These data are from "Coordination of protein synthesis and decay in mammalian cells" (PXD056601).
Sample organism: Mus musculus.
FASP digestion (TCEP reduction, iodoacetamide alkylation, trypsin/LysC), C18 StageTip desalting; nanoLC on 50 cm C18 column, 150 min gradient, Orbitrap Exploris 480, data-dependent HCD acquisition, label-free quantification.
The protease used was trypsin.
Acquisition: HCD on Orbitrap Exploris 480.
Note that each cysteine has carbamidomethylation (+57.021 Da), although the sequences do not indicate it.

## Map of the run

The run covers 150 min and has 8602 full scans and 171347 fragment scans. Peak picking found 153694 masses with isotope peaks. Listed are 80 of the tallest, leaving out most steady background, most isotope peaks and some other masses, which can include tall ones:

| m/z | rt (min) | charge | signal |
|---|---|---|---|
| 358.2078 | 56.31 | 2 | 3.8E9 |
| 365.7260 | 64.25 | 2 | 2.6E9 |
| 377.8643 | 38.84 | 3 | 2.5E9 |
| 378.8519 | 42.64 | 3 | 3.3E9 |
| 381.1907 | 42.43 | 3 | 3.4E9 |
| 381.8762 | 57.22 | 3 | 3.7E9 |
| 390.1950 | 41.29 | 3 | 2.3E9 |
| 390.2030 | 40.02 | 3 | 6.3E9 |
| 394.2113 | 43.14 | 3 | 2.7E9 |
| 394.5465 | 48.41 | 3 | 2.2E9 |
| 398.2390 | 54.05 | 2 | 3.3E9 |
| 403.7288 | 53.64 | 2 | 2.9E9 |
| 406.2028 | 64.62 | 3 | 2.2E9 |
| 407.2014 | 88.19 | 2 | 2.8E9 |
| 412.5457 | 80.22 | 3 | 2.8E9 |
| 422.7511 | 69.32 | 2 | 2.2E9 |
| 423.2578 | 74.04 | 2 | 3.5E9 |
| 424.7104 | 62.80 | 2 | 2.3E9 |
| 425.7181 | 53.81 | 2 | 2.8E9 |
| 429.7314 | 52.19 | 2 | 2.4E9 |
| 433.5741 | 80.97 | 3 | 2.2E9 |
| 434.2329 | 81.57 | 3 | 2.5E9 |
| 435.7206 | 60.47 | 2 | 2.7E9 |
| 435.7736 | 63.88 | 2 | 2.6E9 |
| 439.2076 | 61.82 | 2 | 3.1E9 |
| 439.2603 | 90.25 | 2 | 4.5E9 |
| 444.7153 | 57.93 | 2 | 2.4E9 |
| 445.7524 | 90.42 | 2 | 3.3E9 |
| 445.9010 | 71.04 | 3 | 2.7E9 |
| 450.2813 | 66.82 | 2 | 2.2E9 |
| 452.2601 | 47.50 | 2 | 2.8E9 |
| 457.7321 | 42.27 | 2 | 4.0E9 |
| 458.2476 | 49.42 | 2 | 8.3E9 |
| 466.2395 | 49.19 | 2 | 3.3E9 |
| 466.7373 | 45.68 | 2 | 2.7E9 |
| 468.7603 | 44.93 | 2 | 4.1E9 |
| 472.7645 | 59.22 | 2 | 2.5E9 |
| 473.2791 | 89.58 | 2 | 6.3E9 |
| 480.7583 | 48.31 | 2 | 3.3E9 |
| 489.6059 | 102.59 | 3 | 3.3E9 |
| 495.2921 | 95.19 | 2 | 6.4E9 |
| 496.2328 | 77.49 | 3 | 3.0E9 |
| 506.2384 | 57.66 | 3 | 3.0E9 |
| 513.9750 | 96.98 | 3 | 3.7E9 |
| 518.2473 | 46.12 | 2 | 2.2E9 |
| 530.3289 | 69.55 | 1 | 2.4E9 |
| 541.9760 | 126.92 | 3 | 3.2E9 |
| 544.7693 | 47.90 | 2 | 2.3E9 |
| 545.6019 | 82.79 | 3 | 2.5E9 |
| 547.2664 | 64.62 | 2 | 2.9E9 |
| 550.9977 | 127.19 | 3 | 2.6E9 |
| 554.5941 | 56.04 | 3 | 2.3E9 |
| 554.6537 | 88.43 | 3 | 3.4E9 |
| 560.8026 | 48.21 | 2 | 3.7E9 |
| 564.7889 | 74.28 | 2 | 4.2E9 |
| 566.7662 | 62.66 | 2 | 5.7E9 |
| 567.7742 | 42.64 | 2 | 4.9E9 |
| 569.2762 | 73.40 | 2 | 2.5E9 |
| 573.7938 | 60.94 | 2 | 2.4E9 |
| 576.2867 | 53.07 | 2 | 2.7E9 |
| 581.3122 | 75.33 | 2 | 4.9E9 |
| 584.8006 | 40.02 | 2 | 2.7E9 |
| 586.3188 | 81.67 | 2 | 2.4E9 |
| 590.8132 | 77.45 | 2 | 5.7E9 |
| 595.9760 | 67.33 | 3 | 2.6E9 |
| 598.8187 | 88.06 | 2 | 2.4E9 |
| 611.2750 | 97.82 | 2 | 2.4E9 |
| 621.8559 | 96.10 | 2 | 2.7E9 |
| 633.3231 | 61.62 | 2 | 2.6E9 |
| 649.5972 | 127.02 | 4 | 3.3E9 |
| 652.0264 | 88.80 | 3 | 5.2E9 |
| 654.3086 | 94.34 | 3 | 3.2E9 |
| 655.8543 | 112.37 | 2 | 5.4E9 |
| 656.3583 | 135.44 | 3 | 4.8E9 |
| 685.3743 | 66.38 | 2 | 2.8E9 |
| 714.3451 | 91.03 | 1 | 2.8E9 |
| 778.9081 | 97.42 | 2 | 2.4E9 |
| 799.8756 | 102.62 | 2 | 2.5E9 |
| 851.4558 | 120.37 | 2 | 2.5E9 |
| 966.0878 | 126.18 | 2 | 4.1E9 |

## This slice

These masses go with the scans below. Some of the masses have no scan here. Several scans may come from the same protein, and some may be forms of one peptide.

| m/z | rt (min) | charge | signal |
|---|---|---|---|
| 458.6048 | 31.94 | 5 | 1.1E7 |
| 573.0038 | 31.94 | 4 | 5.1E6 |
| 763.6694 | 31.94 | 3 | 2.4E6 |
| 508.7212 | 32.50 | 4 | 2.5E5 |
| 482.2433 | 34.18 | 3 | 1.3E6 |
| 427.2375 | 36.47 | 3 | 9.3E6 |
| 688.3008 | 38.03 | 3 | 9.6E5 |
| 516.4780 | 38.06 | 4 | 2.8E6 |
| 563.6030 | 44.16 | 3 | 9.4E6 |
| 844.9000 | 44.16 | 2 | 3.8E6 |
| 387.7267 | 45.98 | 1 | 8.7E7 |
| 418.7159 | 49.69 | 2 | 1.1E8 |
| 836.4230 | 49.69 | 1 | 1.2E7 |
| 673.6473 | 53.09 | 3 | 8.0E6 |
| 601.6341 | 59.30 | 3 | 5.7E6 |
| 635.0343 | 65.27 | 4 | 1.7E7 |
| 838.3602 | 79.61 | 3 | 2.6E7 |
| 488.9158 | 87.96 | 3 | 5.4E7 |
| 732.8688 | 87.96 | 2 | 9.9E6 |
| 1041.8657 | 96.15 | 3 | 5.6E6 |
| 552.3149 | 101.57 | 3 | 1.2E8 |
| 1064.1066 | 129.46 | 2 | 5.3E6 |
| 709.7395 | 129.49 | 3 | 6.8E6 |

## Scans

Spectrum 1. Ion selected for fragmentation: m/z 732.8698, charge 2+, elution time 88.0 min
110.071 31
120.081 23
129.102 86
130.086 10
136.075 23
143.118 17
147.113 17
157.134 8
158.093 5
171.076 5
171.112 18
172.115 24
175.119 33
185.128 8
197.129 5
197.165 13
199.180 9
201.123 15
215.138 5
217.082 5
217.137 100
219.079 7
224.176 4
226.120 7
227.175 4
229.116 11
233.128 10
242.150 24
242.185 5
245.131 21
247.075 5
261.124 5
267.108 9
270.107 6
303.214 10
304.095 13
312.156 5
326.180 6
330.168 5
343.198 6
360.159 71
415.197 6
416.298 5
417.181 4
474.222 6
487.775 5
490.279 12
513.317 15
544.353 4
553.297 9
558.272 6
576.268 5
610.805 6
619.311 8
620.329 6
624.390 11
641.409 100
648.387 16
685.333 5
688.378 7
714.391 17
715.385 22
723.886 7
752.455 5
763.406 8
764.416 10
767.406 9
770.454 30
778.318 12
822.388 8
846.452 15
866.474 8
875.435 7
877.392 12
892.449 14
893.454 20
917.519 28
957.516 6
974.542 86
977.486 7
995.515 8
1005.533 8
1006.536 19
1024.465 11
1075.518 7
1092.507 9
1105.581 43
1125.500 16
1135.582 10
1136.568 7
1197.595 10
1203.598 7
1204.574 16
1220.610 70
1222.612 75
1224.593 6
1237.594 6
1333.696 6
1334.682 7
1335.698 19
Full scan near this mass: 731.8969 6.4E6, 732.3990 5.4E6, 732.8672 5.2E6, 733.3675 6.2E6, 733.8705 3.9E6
Marked peaks: 147.113 (y1 +K), 303.214 (y2 +R), 416.298 (y3 +I), 544.353 (y4 +Q), 641.409 (y5 +P), 770.454 (y6 +E), 917.519 (y7 +F), 974.542 (y8 +G), 487.775 (y8²⁺), 1105.581 (y9 +M), 553.297 (y9²⁺), 1220.610 (y10 +D), 610.805 (y10²⁺), 1333.696 (y11 +L), 245.131 (b2 +ML), 360.159 (b3 +D), 129.102 (y1-H2O), 130.086 (y1-NH3), 957.516 (y8-NH3), 217.137 (a2), 201.123 (internal LD-CO), 219.079 (internal DM-CO), 226.120 (internal PQ), 229.116 (internal LD), 242.150 (internal QI), 247.075 (internal DM), 304.095 (internal DMG), 417.181 (internal LDMG), 120.081 (imm(F))
Possible sequences: {"MLDMGFEPQIRK": "99%"}
Source protein: Probable ATP-dependent RNA helicase DDX5 (Ddx5, Q61656) (or a close relative)
Likely co-fragmented peptide: KISEIEDAAFLAR (2+, m/z 731.90): 175.119 (y1), 242.185 (b2), 648.387 (y6), 763.406 (y7), 892.449 (y8), 1005.533 (y9)

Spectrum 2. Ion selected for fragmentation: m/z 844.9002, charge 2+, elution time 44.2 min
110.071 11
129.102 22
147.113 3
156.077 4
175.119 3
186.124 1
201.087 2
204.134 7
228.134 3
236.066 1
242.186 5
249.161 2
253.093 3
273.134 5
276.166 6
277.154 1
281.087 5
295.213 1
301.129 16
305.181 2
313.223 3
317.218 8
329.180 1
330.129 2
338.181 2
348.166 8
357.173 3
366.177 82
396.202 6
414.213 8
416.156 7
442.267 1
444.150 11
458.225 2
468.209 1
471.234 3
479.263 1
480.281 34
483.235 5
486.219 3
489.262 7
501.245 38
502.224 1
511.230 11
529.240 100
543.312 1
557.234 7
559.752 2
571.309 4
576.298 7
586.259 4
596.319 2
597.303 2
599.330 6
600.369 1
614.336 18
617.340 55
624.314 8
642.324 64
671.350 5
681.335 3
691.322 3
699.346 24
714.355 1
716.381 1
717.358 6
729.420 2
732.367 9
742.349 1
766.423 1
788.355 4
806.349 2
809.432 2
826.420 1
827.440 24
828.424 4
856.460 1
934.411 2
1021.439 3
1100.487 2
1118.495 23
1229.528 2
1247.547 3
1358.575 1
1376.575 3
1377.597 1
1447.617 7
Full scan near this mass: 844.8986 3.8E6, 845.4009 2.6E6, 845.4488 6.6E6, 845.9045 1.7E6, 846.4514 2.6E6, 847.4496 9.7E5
Marked peaks: 147.113 (y1 +K), 305.181 (y3 +GT), 489.262 (y5 +PS), 576.298 (y6 +S), 691.322 (y7 +D), 806.349 (y8 +D), 934.411 (y10 +GA), 1021.439 (y11 +S), 511.230 (y11²⁺), 1118.495 (y12 +P), 559.752 (y12²⁺), 1247.547 (y13 +E), 1376.575 (y14 +E), 1447.617 (y15 +A), 788.355 (y16²⁺ +K), 242.186 (b2 +LK), 313.223 (b3 +A), 442.267 (b4 +E), 571.309 (b5 +E), 129.102 (y1-H2O), 502.224 (y11-H2O²⁺), 1100.487 (y12-H2O), 1229.528 (y13-H2O), 1358.575 (y14-H2O), 295.213 (b3-H2O), 543.312 (a5)
Possible sequences: {"LKAEEPSGADDSPSGTK": "90%"}
Source protein: Zinc finger CCCH domain-containing protein 11A (Zc3h11a, Q6NZF1)

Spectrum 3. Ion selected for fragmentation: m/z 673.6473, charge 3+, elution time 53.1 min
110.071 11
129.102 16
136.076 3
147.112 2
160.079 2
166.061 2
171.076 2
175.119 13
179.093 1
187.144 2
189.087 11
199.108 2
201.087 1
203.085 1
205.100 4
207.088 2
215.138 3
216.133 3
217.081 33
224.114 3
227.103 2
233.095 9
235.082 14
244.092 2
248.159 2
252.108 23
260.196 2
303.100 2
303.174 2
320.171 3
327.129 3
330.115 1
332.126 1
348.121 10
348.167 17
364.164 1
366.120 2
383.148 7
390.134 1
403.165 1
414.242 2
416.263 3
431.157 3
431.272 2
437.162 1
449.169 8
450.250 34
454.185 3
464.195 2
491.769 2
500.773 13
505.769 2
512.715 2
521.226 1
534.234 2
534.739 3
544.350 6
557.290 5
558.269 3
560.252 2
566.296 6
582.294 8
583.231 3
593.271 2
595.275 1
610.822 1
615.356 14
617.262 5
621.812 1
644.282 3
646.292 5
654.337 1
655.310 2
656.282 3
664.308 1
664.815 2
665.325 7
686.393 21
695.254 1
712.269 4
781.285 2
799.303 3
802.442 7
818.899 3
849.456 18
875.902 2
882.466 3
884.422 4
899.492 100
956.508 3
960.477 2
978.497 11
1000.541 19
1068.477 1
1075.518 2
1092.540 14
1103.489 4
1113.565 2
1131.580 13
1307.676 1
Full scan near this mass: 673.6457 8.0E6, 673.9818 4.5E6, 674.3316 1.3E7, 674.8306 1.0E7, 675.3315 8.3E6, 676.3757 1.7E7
Marked peaks: 175.119 (y1 +R), 303.174 (y2 +Q), 416.263 (y3 +L), 615.356 (y5 +AQ), 686.393 (y6 +A), 849.456 (y7 +Y), 978.497 (y8 +E), 1092.540 (y9 +N), 610.822 (y10²⁺ +K), 1307.676 (y11 +S), 654.337 (y11²⁺), 818.899 (y14²⁺ +AEE), 884.422 (y15²⁺ +M), 252.108 (b2 +NH), 383.148 (b3 +M), 454.185 (b4 +A), 583.231 (b5 +E), 712.269 (b6 +E), 799.303 (b7 +S), 521.226 (b9²⁺ +KN), 1075.518 (y9-NH3), 875.902 (y15-NH3²⁺), 235.082 (b2-NH3), 366.120 (b3-NH3), 437.162 (b4-NH3), 781.285 (b7-H2O), 512.715 (b9-NH3²⁺), 224.114 (a2), 332.126 (internal MAE), 110.071 (imm(H)), 136.076 (imm(Y))
Possible sequences: {"NHMAEESKNEYAAQLQR": "99%"}
Source protein: Cdc42-interacting protein 4 (Trip10, Q8CJ53)
Likely co-fragmented peptide: SEMTPEELQKR (2+, m/z 674.33): 217.081 (b2), 348.121 (b3), 431.272 (y3), 449.169 (b4), 802.442 (y6), 899.492 (y7), 1000.541 (y8), 1131.580 (y9)

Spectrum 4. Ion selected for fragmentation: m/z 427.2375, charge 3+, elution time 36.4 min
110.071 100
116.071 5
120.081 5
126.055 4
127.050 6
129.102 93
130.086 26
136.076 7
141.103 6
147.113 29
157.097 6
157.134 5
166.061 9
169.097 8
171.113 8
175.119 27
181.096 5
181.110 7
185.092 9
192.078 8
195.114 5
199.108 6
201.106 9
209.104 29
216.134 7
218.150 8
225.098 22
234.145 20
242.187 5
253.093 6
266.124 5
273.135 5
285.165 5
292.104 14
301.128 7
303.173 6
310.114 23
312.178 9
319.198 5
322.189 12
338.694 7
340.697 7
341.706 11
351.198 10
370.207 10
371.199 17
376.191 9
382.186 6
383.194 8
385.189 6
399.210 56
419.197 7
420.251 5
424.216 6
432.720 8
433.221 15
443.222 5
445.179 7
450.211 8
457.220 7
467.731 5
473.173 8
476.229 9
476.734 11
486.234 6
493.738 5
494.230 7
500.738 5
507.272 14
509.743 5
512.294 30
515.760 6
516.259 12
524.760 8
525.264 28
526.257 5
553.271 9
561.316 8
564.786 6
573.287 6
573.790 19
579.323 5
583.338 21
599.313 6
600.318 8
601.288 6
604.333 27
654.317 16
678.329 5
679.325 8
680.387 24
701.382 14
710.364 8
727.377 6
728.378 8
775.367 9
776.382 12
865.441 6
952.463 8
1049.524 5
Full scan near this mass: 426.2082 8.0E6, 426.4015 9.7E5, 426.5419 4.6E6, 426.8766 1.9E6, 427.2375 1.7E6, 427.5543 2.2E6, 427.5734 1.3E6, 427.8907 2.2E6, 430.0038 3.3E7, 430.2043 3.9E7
Marked peaks: 147.113 (y1 +K), 218.150 (y2 +A), 319.198 (y3 +T), 420.251 (y4 +T), 507.272 (y5 +S), 604.333 (y6 +P), 701.382 (y7 +P), 351.198 (y7²⁺), 209.104 (b2 +AH), 322.189 (b3 +L), 579.323 (b5 +KE), 338.694 (b6²⁺ +P), 129.102 (y1-H2O), 130.086 (y1-NH3), 561.316 (b5-H2O), 181.110 (a2), 383.194 (internal PPST), 110.071 (imm(H))
Possible sequences: {"AHLKEPPSTTAK": "99%"}
Source protein: Forkhead box protein C2 (Foxc2, Q61850)
Likely co-fragmented peptide: GDHYKPAISHR (3+, m/z 427.56): 175.119 (y1), 310.114 (b3), 312.178 (y2), 399.210 (y3), 512.294 (y4), 680.387 (y6)

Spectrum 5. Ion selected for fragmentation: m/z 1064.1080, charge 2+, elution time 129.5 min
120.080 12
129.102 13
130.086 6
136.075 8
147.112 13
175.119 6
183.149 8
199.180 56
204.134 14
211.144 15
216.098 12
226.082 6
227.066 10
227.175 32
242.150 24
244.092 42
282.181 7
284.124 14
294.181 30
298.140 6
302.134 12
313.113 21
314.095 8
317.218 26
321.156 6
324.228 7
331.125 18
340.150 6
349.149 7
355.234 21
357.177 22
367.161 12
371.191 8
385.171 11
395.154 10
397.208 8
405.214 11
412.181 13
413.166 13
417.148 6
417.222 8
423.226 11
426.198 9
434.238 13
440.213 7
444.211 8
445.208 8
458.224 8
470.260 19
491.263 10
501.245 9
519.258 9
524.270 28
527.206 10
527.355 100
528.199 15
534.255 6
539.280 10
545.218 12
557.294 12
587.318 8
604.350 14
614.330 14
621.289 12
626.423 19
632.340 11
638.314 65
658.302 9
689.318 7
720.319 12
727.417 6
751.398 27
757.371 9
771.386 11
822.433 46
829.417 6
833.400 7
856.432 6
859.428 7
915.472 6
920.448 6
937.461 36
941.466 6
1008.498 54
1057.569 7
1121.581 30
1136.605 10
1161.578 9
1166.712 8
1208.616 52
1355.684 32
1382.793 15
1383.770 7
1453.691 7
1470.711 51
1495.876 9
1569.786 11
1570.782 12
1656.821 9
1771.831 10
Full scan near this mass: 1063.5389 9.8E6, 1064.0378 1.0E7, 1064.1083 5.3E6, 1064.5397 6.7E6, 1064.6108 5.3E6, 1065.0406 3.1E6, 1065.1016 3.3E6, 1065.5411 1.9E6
Marked peaks: 147.112 (y1 +K), 204.134 (y2 +G), 317.218 (y3 +I), 527.355 (y5 +PI), 626.423 (y6 +V), 1166.712 (y11), 1382.793 (y13 +SE), 1495.876 (y14 +L), 242.150 (b3 +LGA), 519.258 (b6 +GYG), 632.340 (b7 +L), 1161.578 (b12), 129.102 (y1-H2O), 130.086 (y1-NH3), 501.245 (b6-H2O), 614.330 (b7-H2O), 727.417 (b8-H2O), 491.263 (a6), 136.075 (imm(Y))
Possible sequences: {"LGAGYGLLSEAELQVVPIIGK": "99%"}
Source protein: Cdc42-interacting protein 4 (Trip10, Q8CJ53)

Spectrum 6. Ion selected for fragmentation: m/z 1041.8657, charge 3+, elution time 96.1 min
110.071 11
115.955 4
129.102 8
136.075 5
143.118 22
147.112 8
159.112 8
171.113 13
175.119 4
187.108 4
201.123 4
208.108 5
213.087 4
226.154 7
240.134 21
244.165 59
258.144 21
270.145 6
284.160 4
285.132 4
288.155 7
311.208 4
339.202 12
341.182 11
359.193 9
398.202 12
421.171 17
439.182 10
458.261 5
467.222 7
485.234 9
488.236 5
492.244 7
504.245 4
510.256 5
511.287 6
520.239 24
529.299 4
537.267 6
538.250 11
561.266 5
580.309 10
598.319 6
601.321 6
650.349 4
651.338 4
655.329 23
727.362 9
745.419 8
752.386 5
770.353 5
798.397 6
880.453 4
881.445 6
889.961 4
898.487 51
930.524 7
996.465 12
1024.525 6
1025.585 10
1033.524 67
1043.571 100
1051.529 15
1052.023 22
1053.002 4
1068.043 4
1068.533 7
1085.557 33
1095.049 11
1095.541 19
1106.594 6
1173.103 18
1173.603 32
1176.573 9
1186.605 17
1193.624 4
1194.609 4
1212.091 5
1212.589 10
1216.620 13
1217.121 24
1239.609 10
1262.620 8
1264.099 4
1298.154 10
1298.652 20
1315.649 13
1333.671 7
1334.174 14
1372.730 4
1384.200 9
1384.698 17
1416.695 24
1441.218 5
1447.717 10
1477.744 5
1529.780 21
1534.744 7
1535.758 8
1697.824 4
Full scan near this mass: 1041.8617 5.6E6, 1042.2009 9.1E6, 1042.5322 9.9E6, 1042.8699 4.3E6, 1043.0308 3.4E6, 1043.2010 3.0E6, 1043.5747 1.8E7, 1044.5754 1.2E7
Marked peaks: 147.112 (y1 +K), 244.165 (y2 +P), 359.193 (y3 +D), 488.236 (y4 +E), 601.321 (y5 +L), 898.487 (y8 +PSL), 1239.609 (y11 +PED), 889.961 (y16²⁺), 1068.043 (y20²⁺), 1173.103 (y22²⁺ +PL), 1216.620 (y23²⁺ +S), 1298.154 (y24²⁺ +Y), 1333.671 (y25²⁺ +A), 1384.200 (y26²⁺ +T), 171.113 (b2 +GI), 258.144 (b3 +S), 458.261 (b5 +VT), 529.299 (b6 +A), 129.102 (y1-H2O), 226.154 (y2-H2O), 341.182 (y3-H2O), 240.134 (b3-H2O), 339.202 (b4-H2O), 511.287 (b6-H2O), 143.118 (a2), 270.145 (internal SVT-H2O), 288.155 (internal SVT), 439.182 (internal PEDP), 655.329 (internal PSLLED), 136.075 (imm(Y)), 1173.603 (y22²⁺ isotope), 1217.121 (y23²⁺ isotope), 1298.652 (y24²⁺ isotope), 1334.174 (y25²⁺ isotope), 1384.698 (y26²⁺ isotope)
Possible sequences: {"GISVTAYSPLGSPDRPSAKPEDPSLLEDPK": "99%"}
Source protein: Aldose reductase-related protein 2 (Akr1b8, P45377)

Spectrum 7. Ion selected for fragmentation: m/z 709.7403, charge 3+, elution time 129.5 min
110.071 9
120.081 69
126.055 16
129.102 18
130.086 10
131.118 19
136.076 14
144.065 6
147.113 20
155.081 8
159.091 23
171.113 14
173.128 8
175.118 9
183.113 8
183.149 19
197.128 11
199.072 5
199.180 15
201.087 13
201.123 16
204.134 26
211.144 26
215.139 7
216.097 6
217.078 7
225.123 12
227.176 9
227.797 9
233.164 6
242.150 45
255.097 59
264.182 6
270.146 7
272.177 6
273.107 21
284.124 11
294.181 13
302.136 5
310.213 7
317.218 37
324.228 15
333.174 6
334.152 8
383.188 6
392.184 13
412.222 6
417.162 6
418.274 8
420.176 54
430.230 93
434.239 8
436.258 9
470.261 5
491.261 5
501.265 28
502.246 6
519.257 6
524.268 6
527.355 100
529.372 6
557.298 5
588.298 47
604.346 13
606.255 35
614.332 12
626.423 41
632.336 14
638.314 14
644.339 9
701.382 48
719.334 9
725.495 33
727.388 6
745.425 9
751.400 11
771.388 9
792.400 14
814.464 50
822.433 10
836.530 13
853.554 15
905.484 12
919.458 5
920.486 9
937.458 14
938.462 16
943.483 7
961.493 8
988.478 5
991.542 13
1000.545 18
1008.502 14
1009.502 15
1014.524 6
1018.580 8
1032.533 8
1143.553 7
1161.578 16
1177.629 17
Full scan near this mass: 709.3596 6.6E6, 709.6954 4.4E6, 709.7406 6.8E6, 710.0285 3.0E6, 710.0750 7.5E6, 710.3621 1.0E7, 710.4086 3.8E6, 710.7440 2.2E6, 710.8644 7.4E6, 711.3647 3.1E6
The same neutral mass as scan 5, at another charge and at about the same time. Recurring here: that scan's b6, b7, b12, y1, y2, y3, y5 and y6.
Marked peaks: 147.113 (y1 +K), 204.134 (y2 +G), 317.218 (y3 +I), 527.355 (y5 +PI), 264.182 (y5²⁺), 626.423 (y6 +V), 725.495 (y7 +V), 853.554 (y8 +Q), 171.113 (b2 +LG), 242.150 (b3 +A), 519.257 (b6 +GYG), 632.336 (b7 +L), 745.425 (b8 +L), 961.493 (b10 +SE), 1032.533 (b11 +A), 1161.578 (b12 +E), 129.102 (y1-H2O), 130.086 (y1-NH3), 836.530 (y8-NH3), 614.332 (b7-H2O), 943.483 (b10-H2O), 1014.524 (b11-H2O), 491.261 (a6), 604.346 (a7), 310.213 (internal VPI), 324.228 (internal PII), 417.162 (internal SEAE), 470.261 (internal ELQV), 136.076 (imm(Y))
Possible sequences: {"LGAGYGLLSEAELQVVPIIGK": "99%"}
Source protein: Cdc42-interacting protein 4 (Trip10, Q8CJ53)

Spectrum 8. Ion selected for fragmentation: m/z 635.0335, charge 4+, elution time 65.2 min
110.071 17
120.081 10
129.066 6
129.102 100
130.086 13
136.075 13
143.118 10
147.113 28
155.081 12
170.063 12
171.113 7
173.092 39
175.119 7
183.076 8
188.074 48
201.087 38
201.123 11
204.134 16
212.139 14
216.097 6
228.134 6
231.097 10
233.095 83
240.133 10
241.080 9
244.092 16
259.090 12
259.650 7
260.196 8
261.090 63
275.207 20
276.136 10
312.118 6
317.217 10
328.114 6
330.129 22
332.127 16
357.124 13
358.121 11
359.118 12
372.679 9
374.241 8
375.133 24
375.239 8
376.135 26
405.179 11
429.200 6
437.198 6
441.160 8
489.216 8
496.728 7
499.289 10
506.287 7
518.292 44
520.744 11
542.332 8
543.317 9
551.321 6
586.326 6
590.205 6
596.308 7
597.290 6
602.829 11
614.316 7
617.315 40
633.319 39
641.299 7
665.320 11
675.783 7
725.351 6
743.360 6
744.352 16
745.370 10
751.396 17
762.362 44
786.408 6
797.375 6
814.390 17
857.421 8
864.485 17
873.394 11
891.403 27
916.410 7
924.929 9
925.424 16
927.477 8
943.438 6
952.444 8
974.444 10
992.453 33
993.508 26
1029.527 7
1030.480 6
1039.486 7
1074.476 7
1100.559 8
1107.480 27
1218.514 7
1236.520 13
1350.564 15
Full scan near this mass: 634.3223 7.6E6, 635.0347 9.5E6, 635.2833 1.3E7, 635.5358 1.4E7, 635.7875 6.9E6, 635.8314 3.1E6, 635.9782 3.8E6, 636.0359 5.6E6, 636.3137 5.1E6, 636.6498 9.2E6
Marked peaks: 147.113 (y1 +K), 275.207 (y2 +K), 518.292 (y5 +GGE), 259.650 (y5²⁺), 633.319 (y6 +D), 762.362 (y7 +E), 891.403 (y8 +E), 992.453 (y9 +T), 496.728 (y9²⁺), 1107.480 (y10 +D), 1236.520 (y11 +E), 1350.564 (y12 +N), 675.783 (y12²⁺), 924.929 (y16²⁺), 261.090 (b2 +ME), 332.127 (b3 +A), 1074.476 (b9), 129.102 (y1-H2O), 130.086 (y1-NH3), 744.352 (y7-H2O), 372.679 (y7-H2O²⁺), 873.394 (y8-H2O), 437.198 (y8-H2O²⁺), 1218.514 (y11-H2O), 916.410 (y16-NH3²⁺), 233.095 (a2), 244.092 (internal GGE), 312.118 (internal EAE-H2O), 330.129 (internal EAE), 359.118 (internal NED), 429.200 (internal AEEV), 499.289 (internal KEQI), 925.424 (y16²⁺ isotope)
Possible sequences: {"MEAEEVKEQINEDTEEDGGEKK": "99%"}
Source protein: High mobility group nucleosome-binding domain-containing protein 5 (Hmgn5, Q9JL35)
Likely co-fragmented peptide: M(ox)KEIAEAYLGK (2+, m/z 634.83): 204.134 (y2), 276.136 (b2), 317.217 (y3), 405.179 (b3), 551.321 (y5), 751.396 (y7), 864.485 (y8), 952.444 (b8)

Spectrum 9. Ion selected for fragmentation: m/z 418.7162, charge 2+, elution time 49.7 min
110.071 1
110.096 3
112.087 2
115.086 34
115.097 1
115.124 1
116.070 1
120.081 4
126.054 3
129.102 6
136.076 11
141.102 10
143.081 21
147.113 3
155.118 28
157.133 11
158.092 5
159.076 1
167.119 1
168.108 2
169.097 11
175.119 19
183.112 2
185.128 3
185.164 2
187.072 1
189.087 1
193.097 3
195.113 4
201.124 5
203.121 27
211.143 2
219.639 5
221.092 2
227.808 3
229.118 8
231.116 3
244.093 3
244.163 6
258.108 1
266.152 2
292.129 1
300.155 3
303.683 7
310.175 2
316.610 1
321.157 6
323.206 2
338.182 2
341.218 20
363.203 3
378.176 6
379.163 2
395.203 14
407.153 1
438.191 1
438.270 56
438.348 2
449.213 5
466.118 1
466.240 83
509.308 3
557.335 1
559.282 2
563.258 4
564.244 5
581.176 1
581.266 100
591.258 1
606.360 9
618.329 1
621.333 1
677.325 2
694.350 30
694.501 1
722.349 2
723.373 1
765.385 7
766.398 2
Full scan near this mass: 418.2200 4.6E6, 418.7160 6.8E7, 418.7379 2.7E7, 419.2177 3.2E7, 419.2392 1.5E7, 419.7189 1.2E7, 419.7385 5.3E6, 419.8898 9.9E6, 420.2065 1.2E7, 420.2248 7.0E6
Marked peaks: 175.119 (y1 +R), 338.182 (y2 +Y), 395.203 (y3 +G), 466.240 (y4 +A), 581.266 (y5 +D), 694.350 (y6 +I), 765.385 (y7 +A), 143.081 (b2 +AA), 158.092 (y1-NH3), 321.157 (y2-NH3), 378.176 (y3-NH3), 449.213 (y4-NH3), 563.258 (y5-H2O), 564.244 (y5-NH3), 677.325 (y6-NH3), 115.086 (a2), 157.133 (internal AI-CO), 159.076 (internal DA-CO), 185.128 (internal AI), 187.072 (internal DA), 193.097 (internal GY-CO), 201.124 (internal ID-CO), 221.092 (internal GY), 229.118 (internal ID), 244.093 (internal DAG), 292.129 (internal AGY), 300.155 (internal AID), 407.153 (internal DAGY), 112.087 (imm(R-NH3)), 136.076 (imm(Y))
Possible sequences: {"AAIDAGYR": "99%"}
Source protein: Aldose reductase-related protein 2 (Akr1b8, P45377) (or a close relative)
Likely co-fragmented peptide: VMPAPPPK (2+, m/z 418.74): 147.113 (y1), 231.116 (b2), 244.163 (y2), 341.218 (y3), 438.270 (y4), 509.308 (y5), 606.360 (y6)

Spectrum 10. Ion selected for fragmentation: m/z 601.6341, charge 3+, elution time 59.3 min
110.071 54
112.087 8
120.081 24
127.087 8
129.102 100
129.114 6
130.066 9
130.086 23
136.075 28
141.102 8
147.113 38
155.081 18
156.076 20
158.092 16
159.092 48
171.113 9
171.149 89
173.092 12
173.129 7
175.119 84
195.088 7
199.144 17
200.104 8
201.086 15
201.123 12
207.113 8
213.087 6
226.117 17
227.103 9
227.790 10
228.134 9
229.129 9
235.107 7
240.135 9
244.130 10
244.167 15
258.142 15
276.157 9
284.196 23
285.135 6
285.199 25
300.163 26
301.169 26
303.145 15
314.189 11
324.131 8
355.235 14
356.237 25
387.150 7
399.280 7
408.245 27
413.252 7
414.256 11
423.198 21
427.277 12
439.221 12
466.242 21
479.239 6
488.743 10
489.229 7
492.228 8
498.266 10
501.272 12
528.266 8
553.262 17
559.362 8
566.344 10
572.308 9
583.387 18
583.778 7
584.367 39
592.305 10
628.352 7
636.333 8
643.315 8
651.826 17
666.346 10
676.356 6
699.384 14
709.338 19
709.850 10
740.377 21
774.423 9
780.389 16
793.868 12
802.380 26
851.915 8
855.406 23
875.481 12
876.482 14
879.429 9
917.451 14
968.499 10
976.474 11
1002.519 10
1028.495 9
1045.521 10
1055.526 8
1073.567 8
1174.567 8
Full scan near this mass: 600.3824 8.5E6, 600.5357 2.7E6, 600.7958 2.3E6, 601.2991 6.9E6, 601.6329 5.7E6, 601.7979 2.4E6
Marked peaks: no ion series assigned
Possible sequences: not identified

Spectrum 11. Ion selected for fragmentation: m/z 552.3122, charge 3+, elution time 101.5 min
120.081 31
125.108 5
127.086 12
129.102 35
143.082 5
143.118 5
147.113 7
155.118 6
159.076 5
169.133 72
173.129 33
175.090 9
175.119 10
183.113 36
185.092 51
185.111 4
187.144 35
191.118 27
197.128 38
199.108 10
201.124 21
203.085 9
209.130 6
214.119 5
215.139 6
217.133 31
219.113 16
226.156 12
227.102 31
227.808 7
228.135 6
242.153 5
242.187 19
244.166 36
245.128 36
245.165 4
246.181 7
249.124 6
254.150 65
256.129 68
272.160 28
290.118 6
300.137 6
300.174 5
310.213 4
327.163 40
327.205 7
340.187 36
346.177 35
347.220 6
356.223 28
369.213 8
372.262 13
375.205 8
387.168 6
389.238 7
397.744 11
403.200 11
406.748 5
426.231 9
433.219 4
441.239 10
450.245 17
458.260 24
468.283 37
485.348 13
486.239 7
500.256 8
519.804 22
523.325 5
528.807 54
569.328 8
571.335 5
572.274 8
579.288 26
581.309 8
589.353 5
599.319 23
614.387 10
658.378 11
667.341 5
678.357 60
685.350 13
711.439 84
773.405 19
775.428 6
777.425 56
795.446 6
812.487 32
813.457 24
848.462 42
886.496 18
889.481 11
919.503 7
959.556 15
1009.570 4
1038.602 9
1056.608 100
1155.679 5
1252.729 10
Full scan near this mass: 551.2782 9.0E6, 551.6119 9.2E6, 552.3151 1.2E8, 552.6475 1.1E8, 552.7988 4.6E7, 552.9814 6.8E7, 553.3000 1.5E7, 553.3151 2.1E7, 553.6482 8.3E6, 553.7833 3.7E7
Marked peaks: 147.113 (y1 +K), 244.166 (y2 +P), 372.262 (y3 +K), 485.348 (y4 +L), 614.387 (y5 +E), 711.439 (y6 +P), 356.223 (y6²⁺), 812.487 (y7 +T), 406.748 (y7²⁺), 959.556 (y8 +F), 1056.608 (y9 +P), 528.807 (y9²⁺), 1155.679 (y10 +V), 1252.729 (y11 +P), 201.124 (b2 +LS), 272.160 (b3 +A), 403.200 (b4 +M), 500.256 (b5 +P), 599.319 (b6 +V), 129.102 (y1-H2O), 226.156 (y2-H2O), 347.220 (y6-H2O²⁺), 397.744 (y7-H2O²⁺), 1038.602 (y9-H2O), 519.804 (y9-H2O²⁺), 183.113 (b2-H2O), 254.150 (b3-H2O), 581.309 (b6-H2O), 678.357 (b7-H2O), 173.129 (a2), 375.205 (a4), 159.076 (internal SA), 169.133 (internal PV-CO), 175.090 (internal AM-CO), 197.128 (internal PV), 199.108 (internal TP), 203.085 (internal AM), 217.133 (internal PF-CO), 227.102 (internal PE), 242.187 (internal LK), 245.128 (internal PF), 249.124 (internal FT), 290.118 (internal SAM), 300.137 (internal AMP), 340.187 (internal PEL), 346.177 (internal PFT), 387.168 (internal SAMP), 468.283 (internal PELK), 572.274 (internal PFTPE), 685.350 (internal PFTPEL), 120.081 (imm(F))
Possible sequences: {"LSAMPVPFTPELKPK": "99%"}
Source protein: High mobility group nucleosome-binding domain-containing protein 5 (Hmgn5, Q9JL35)

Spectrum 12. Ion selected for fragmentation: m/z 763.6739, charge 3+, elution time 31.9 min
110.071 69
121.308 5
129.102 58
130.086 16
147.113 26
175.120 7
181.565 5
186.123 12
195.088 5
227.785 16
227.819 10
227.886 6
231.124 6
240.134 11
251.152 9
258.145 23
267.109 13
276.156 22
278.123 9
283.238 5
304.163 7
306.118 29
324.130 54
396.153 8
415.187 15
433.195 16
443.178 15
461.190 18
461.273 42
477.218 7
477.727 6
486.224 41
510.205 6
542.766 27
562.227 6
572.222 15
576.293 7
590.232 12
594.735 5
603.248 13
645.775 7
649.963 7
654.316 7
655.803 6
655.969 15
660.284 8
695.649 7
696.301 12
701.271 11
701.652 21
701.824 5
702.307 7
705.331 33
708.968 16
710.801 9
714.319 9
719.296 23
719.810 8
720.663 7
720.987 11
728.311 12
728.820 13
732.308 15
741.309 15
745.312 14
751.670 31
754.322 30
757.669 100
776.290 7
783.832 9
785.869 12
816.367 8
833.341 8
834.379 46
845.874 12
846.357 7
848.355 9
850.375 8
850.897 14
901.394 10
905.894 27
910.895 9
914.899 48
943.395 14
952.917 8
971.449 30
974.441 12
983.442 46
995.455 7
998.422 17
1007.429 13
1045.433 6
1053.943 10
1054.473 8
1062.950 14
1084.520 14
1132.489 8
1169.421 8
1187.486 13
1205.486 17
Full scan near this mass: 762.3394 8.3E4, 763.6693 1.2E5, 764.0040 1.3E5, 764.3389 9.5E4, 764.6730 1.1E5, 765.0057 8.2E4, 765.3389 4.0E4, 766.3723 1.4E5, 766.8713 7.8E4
Marked peaks: 147.113 (y1 +K), 276.156 (y2 +E), 461.273 (y4 +GK), 576.293 (y5 +D), 705.331 (y6 +E), 834.379 (y7 +E), 971.449 (y8 +H), 486.224 (y8²⁺), 1084.520 (y9 +L), 542.766 (y9²⁺), 785.869 (y14²⁺), 914.899 (y16²⁺ +EE), 983.442 (y17²⁺ +H), 701.652 (y18³⁺ +H), 324.130 (b3 +EGH), 461.190 (b4 +H), 590.232 (b5 +E), 776.290 (b7 +EG), 1205.486 (b11), 603.248 (b11²⁺), 728.311 (b13²⁺ +LH), 943.395 (b17²⁺), 1007.429 (b18²⁺ +K), 129.102 (y1-H2O), 130.086 (y1-NH3), 258.145 (y2-H2O), 816.367 (y7-H2O), 477.218 (y8-H2O²⁺), 655.803 (y11-H2O²⁺), 905.894 (y16-H2O²⁺), 974.441 (y17-H2O²⁺), 306.118 (b3-H2O), 443.178 (b4-H2O), 572.222 (b5-H2O), 701.271 (b6-H2O), 1187.486 (b11-H2O), 594.735 (b11-NH3²⁺), 719.810 (b13-NH3²⁺), 783.832 (b14-H2O²⁺), 848.355 (b15-H2O²⁺), 998.422 (b18-H2O²⁺), 1062.950 (b19-H2O²⁺), 433.195 (a4), 757.669 (prec-H2O³⁺), 186.123 (internal GK), 195.088 (internal GH), 251.152 (internal LH), 267.109 (internal HE), 396.153 (internal HEE), 110.071 (imm(H))
Possible sequences: {"EGHHEEGGKEDLHEEDGKEK": "99%"}
Source protein: High mobility group nucleosome-binding domain-containing protein 5 (Hmgn5, Q9JL35)

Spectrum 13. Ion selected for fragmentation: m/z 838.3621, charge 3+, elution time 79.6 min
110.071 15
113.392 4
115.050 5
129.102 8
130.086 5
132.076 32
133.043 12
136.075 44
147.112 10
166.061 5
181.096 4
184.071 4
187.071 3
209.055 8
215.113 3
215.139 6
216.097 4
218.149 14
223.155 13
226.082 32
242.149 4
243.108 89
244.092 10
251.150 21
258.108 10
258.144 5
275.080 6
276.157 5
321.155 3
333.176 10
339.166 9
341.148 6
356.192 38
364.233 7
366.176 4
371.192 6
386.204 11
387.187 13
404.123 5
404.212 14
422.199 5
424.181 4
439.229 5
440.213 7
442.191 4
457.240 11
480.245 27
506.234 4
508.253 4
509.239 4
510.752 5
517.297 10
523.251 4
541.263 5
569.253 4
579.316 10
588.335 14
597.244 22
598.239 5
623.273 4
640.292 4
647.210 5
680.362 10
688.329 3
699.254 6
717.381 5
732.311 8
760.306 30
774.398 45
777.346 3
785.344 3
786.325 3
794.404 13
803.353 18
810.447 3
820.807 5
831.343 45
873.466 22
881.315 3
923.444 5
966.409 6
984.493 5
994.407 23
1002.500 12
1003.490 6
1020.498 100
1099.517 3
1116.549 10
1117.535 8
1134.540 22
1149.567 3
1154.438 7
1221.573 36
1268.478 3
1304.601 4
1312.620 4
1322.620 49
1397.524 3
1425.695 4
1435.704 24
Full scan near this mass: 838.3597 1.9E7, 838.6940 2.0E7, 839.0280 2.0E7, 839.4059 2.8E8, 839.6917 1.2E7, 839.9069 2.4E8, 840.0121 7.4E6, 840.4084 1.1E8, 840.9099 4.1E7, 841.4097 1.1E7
Marked peaks: 147.112 (y1 +K), 276.157 (y2 +E), 404.212 (y3 +Q), 517.297 (y4 +I), 588.335 (y5 +A), 717.381 (y6 +E), 774.398 (y7 +G), 873.466 (y8 +V), 1002.500 (y9 +E), 1116.549 (y10 +N), 251.150 (b2 +HI), 366.176 (b3 +D), 597.244 (b5 +CA), 760.306 (b6 +Y), 831.343 (b7 +A), 994.407 (b8 +Y), 1154.438 (b9 +C), 1268.478 (b10 +N), 1397.524 (b11 +E), 820.807 (b13²⁺ +NE), 129.102 (y1-H2O), 130.086 (y1-NH3), 258.144 (y2-H2O), 386.204 (y3-H2O), 387.187 (y3-NH3), 984.493 (y9-H2O), 1099.517 (y10-NH3), 223.155 (a2), 569.253 (a5), 732.311 (a6), 803.353 (a7), 966.409 (a8), 258.108 (internal GEA), 371.192 (internal IQE), 404.123 (internal CNE), 110.071 (imm(H)), 133.043 (imm(C(cam))), 136.075 (imm(Y))
Possible sequences: {"HIDCAYAYCNENEVGEAIQEK": "99%"}
Source protein: Aldose reductase-related protein 2 (Akr1b8, P45377)

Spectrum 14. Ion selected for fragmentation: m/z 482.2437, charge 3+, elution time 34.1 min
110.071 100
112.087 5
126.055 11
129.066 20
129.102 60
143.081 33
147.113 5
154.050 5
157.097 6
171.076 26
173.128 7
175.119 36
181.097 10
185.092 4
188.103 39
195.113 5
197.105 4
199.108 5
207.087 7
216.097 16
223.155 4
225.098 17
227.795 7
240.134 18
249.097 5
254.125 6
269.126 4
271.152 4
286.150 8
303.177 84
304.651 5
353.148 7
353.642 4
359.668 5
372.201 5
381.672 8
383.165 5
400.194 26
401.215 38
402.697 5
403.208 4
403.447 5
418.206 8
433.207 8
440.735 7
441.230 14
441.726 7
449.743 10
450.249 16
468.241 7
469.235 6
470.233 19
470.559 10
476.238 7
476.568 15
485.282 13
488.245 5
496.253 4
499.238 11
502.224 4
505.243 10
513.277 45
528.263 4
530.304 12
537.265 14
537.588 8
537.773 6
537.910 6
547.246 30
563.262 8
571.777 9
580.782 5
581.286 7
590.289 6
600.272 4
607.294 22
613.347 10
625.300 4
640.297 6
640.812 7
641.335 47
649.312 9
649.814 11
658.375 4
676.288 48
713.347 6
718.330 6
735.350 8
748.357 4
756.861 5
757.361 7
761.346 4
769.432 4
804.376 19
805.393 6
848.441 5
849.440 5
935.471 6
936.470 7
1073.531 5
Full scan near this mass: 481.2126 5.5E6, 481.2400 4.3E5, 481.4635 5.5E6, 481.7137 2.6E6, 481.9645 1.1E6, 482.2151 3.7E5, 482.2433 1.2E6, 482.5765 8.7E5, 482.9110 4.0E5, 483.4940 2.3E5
Marked peaks: 175.119 (y1 +R), 303.177 (y2 +Q), 418.206 (y3 +D), 547.246 (y4 +E), 676.288 (y5 +E), 804.376 (y6 +K), 402.697 (y6²⁺), 271.152 (b2 +NR), 400.194 (b3 +E), 513.277 (b4 +L), 641.335 (b5 +Q), 769.432 (b6 +K), 449.743 (b7²⁺ +E), 571.777 (b9²⁺ +ED), 286.150 (y2-NH3), 254.125 (b2-NH3), 383.165 (b3-NH3), 496.253 (b4-NH3), 440.735 (b7-H2O²⁺), 441.230 (b7-NH3²⁺), 563.262 (b9-NH3²⁺), 372.201 (a3), 485.282 (a4), 476.238 (prec-H2O³⁺), 476.568 (prec-NH3³⁺), 112.087 (imm(R-NH3))
Possible sequences: {"NRELQKEEDQR": "99%"}
Source protein: Cdc42-interacting protein 4 (Trip10, Q8CJ53)

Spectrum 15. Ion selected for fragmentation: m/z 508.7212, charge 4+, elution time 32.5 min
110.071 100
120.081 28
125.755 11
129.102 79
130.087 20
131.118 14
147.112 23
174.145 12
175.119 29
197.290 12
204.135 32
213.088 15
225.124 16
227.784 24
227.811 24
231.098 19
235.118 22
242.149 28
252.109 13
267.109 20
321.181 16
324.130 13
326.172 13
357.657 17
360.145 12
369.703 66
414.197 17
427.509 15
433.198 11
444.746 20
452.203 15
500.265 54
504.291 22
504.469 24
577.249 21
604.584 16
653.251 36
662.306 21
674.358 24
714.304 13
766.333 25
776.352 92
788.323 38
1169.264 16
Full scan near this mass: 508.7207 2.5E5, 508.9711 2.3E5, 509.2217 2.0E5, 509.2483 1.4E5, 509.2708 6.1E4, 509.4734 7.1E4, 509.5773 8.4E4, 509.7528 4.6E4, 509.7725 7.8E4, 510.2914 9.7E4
Relative to scan 12, the neutral mass is about 257.14 Da lighter. Shared peaks include that scan's b3 and y1. Shifted by that mass, divided by the ion's charge: scan 12's y4 to 204.135 (y2 here), y7 to 577.249 (y5 here), y8 to 714.304 (y6 here), y8²⁺ to 357.657 (y6²⁺ here), y9²⁺ to 414.197 (y7²⁺ here).
Marked peaks: 147.112 (y1 +K), 204.135 (y2 +G), 577.249 (y5 +EED), 714.304 (y6 +H), 357.657 (y6²⁺), 414.197 (y7²⁺ +L), 324.130 (b3 +EGH), 231.098 (b4²⁺ +H), 360.145 (b6²⁺ +EE), 129.102 (y1-H2O), 130.087 (y1-NH3), 504.469 (prec-NH3⁴⁺), 110.071 (imm(H))
Possible sequences: {"EGHHEEGGKEDLHEEDGK": "90%"}
Source protein: High mobility group nucleosome-binding domain-containing protein 5 (Hmgn5, Q9JL35)

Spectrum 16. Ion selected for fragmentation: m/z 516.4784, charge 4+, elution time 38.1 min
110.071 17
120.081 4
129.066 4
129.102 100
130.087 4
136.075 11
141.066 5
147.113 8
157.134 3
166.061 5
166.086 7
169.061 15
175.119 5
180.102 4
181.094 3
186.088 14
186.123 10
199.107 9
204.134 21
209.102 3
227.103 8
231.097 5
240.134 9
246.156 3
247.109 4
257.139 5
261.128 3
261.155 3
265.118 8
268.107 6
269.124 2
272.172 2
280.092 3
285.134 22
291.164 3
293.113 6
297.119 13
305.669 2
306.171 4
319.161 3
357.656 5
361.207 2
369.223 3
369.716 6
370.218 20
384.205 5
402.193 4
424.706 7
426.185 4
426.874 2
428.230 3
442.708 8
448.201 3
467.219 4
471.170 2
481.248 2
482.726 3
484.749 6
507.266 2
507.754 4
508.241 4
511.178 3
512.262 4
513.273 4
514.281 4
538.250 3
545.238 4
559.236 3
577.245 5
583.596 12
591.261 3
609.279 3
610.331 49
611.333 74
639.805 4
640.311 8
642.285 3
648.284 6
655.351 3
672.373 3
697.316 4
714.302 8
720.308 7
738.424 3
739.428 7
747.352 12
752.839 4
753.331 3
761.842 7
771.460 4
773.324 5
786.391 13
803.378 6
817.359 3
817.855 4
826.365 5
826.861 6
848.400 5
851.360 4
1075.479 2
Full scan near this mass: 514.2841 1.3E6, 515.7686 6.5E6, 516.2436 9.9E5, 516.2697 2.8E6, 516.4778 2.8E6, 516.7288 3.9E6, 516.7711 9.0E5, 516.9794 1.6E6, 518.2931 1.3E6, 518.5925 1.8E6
Marked peaks: 147.113 (y1 +K), 204.134 (y2 +G), 319.161 (y3 +D), 448.201 (y4 +E), 577.245 (y5 +E), 714.302 (y6 +H), 357.656 (y6²⁺), 851.360 (y7 +H), 426.185 (y7²⁺), 482.726 (y8²⁺ +I), 639.805 (y11²⁺ +GKE), 426.874 (y11³⁺), 697.316 (y12²⁺ +D), 761.842 (y13²⁺ +E), 826.365 (y14²⁺ +E), 583.596 (y15³⁺ +P), 129.102 (y1-H2O), 130.087 (y1-NH3), 186.123 (y2-H2O), 559.236 (y5-H2O), 1075.479 (y9-H2O), 538.250 (y9-H2O²⁺), 752.839 (y13-H2O²⁺), 753.331 (y13-NH3²⁺), 817.359 (y14-H2O²⁺), 817.855 (y14-NH3²⁺), 169.061 (b2-H2O), 297.119 (b3-H2O), 471.170 (internal PEED), 511.178 (internal HEED), 110.071 (imm(H)), 826.861 (y14²⁺ isotope)
Possible sequences: {"EGQPEEDGKEIHHEEDGK": "99%"}
Source protein: High mobility group nucleosome-binding domain-containing protein 5 (Hmgn5, Q9JL35)

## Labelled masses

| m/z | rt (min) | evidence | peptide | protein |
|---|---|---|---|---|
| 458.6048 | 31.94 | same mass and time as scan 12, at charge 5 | EGHHEEGGKEDLHEEDGKEK | Hmgn5 |
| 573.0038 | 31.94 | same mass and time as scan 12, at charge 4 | EGHHEEGGKEDLHEEDGKEK | Hmgn5 |
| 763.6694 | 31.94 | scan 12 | EGHHEEGGKEDLHEEDGKEK | Hmgn5 |
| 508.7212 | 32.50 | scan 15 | EGHHEEGGKEDLHEEDGK | Hmgn5 |
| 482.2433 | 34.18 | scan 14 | NRELQKEEDQR | Trip10 |
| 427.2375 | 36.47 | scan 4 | AHLKEPPSTTAK | Foxc2 |
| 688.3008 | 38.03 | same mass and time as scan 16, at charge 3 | EGQPEEDGKEIHHEEDGK | Hmgn5 |
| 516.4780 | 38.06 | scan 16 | EGQPEEDGKEIHHEEDGK | Hmgn5 |
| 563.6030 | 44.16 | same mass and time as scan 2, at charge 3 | LKAEEPSGADDSPSGTK | Zc3h11a |
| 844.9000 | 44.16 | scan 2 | LKAEEPSGADDSPSGTK | Zc3h11a |
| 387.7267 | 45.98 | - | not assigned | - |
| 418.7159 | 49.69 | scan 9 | AAIDAGYR | Akr1b8 (or a close relative) |
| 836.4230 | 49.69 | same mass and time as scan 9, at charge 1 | AAIDAGYR | Akr1b8 (or a close relative) |
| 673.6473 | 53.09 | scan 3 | NHMAEESKNEYAAQLQR | Trip10 |
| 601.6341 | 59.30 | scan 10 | not assigned | - |
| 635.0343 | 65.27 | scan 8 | MEAEEVKEQINEDTEEDGGEKK | Hmgn5 |
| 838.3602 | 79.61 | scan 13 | HIDCAYAYCNENEVGEAIQEK | Akr1b8 |
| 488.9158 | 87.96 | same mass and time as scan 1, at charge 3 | MLDMGFEPQIRK | Ddx5 (or a close relative) |
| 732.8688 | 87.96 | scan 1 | MLDMGFEPQIRK | Ddx5 (or a close relative) |
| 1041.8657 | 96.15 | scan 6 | GISVTAYSPLGSPDRPSAKPEDPSLLEDPK | Akr1b8 |
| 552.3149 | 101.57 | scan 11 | LSAMPVPFTPELKPK | Hmgn5 |
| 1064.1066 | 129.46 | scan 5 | LGAGYGLLSEAELQVVPIIGK | Trip10 |
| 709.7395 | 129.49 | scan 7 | LGAGYGLLSEAELQVVPIIGK | Trip10 |

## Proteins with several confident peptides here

- Scans 3, 5, 7 and 14: 3 peptides of Cdc42-interacting protein 4 (Trip10, Q8CJ53). These scans cover residues 180-196, 227-247 and 411-421 of its 603 residues.
- Scans 6, 9 and 13: 3 peptides of Aldose reductase-related protein 2 (Akr1b8, P45377). These scans cover residues 34-62 and 204-233 of its 316 residues. 1 of the peptides could also come from a close relative.
- Scans 8, 11, 12, 15 and 16: 5 peptides of High mobility group nucleosome-binding domain-containing protein 5 (Hmgn5, Q9JL35). These scans cover residues 21-35, 92-113, 264-281 and 336-355 of its 406 residues.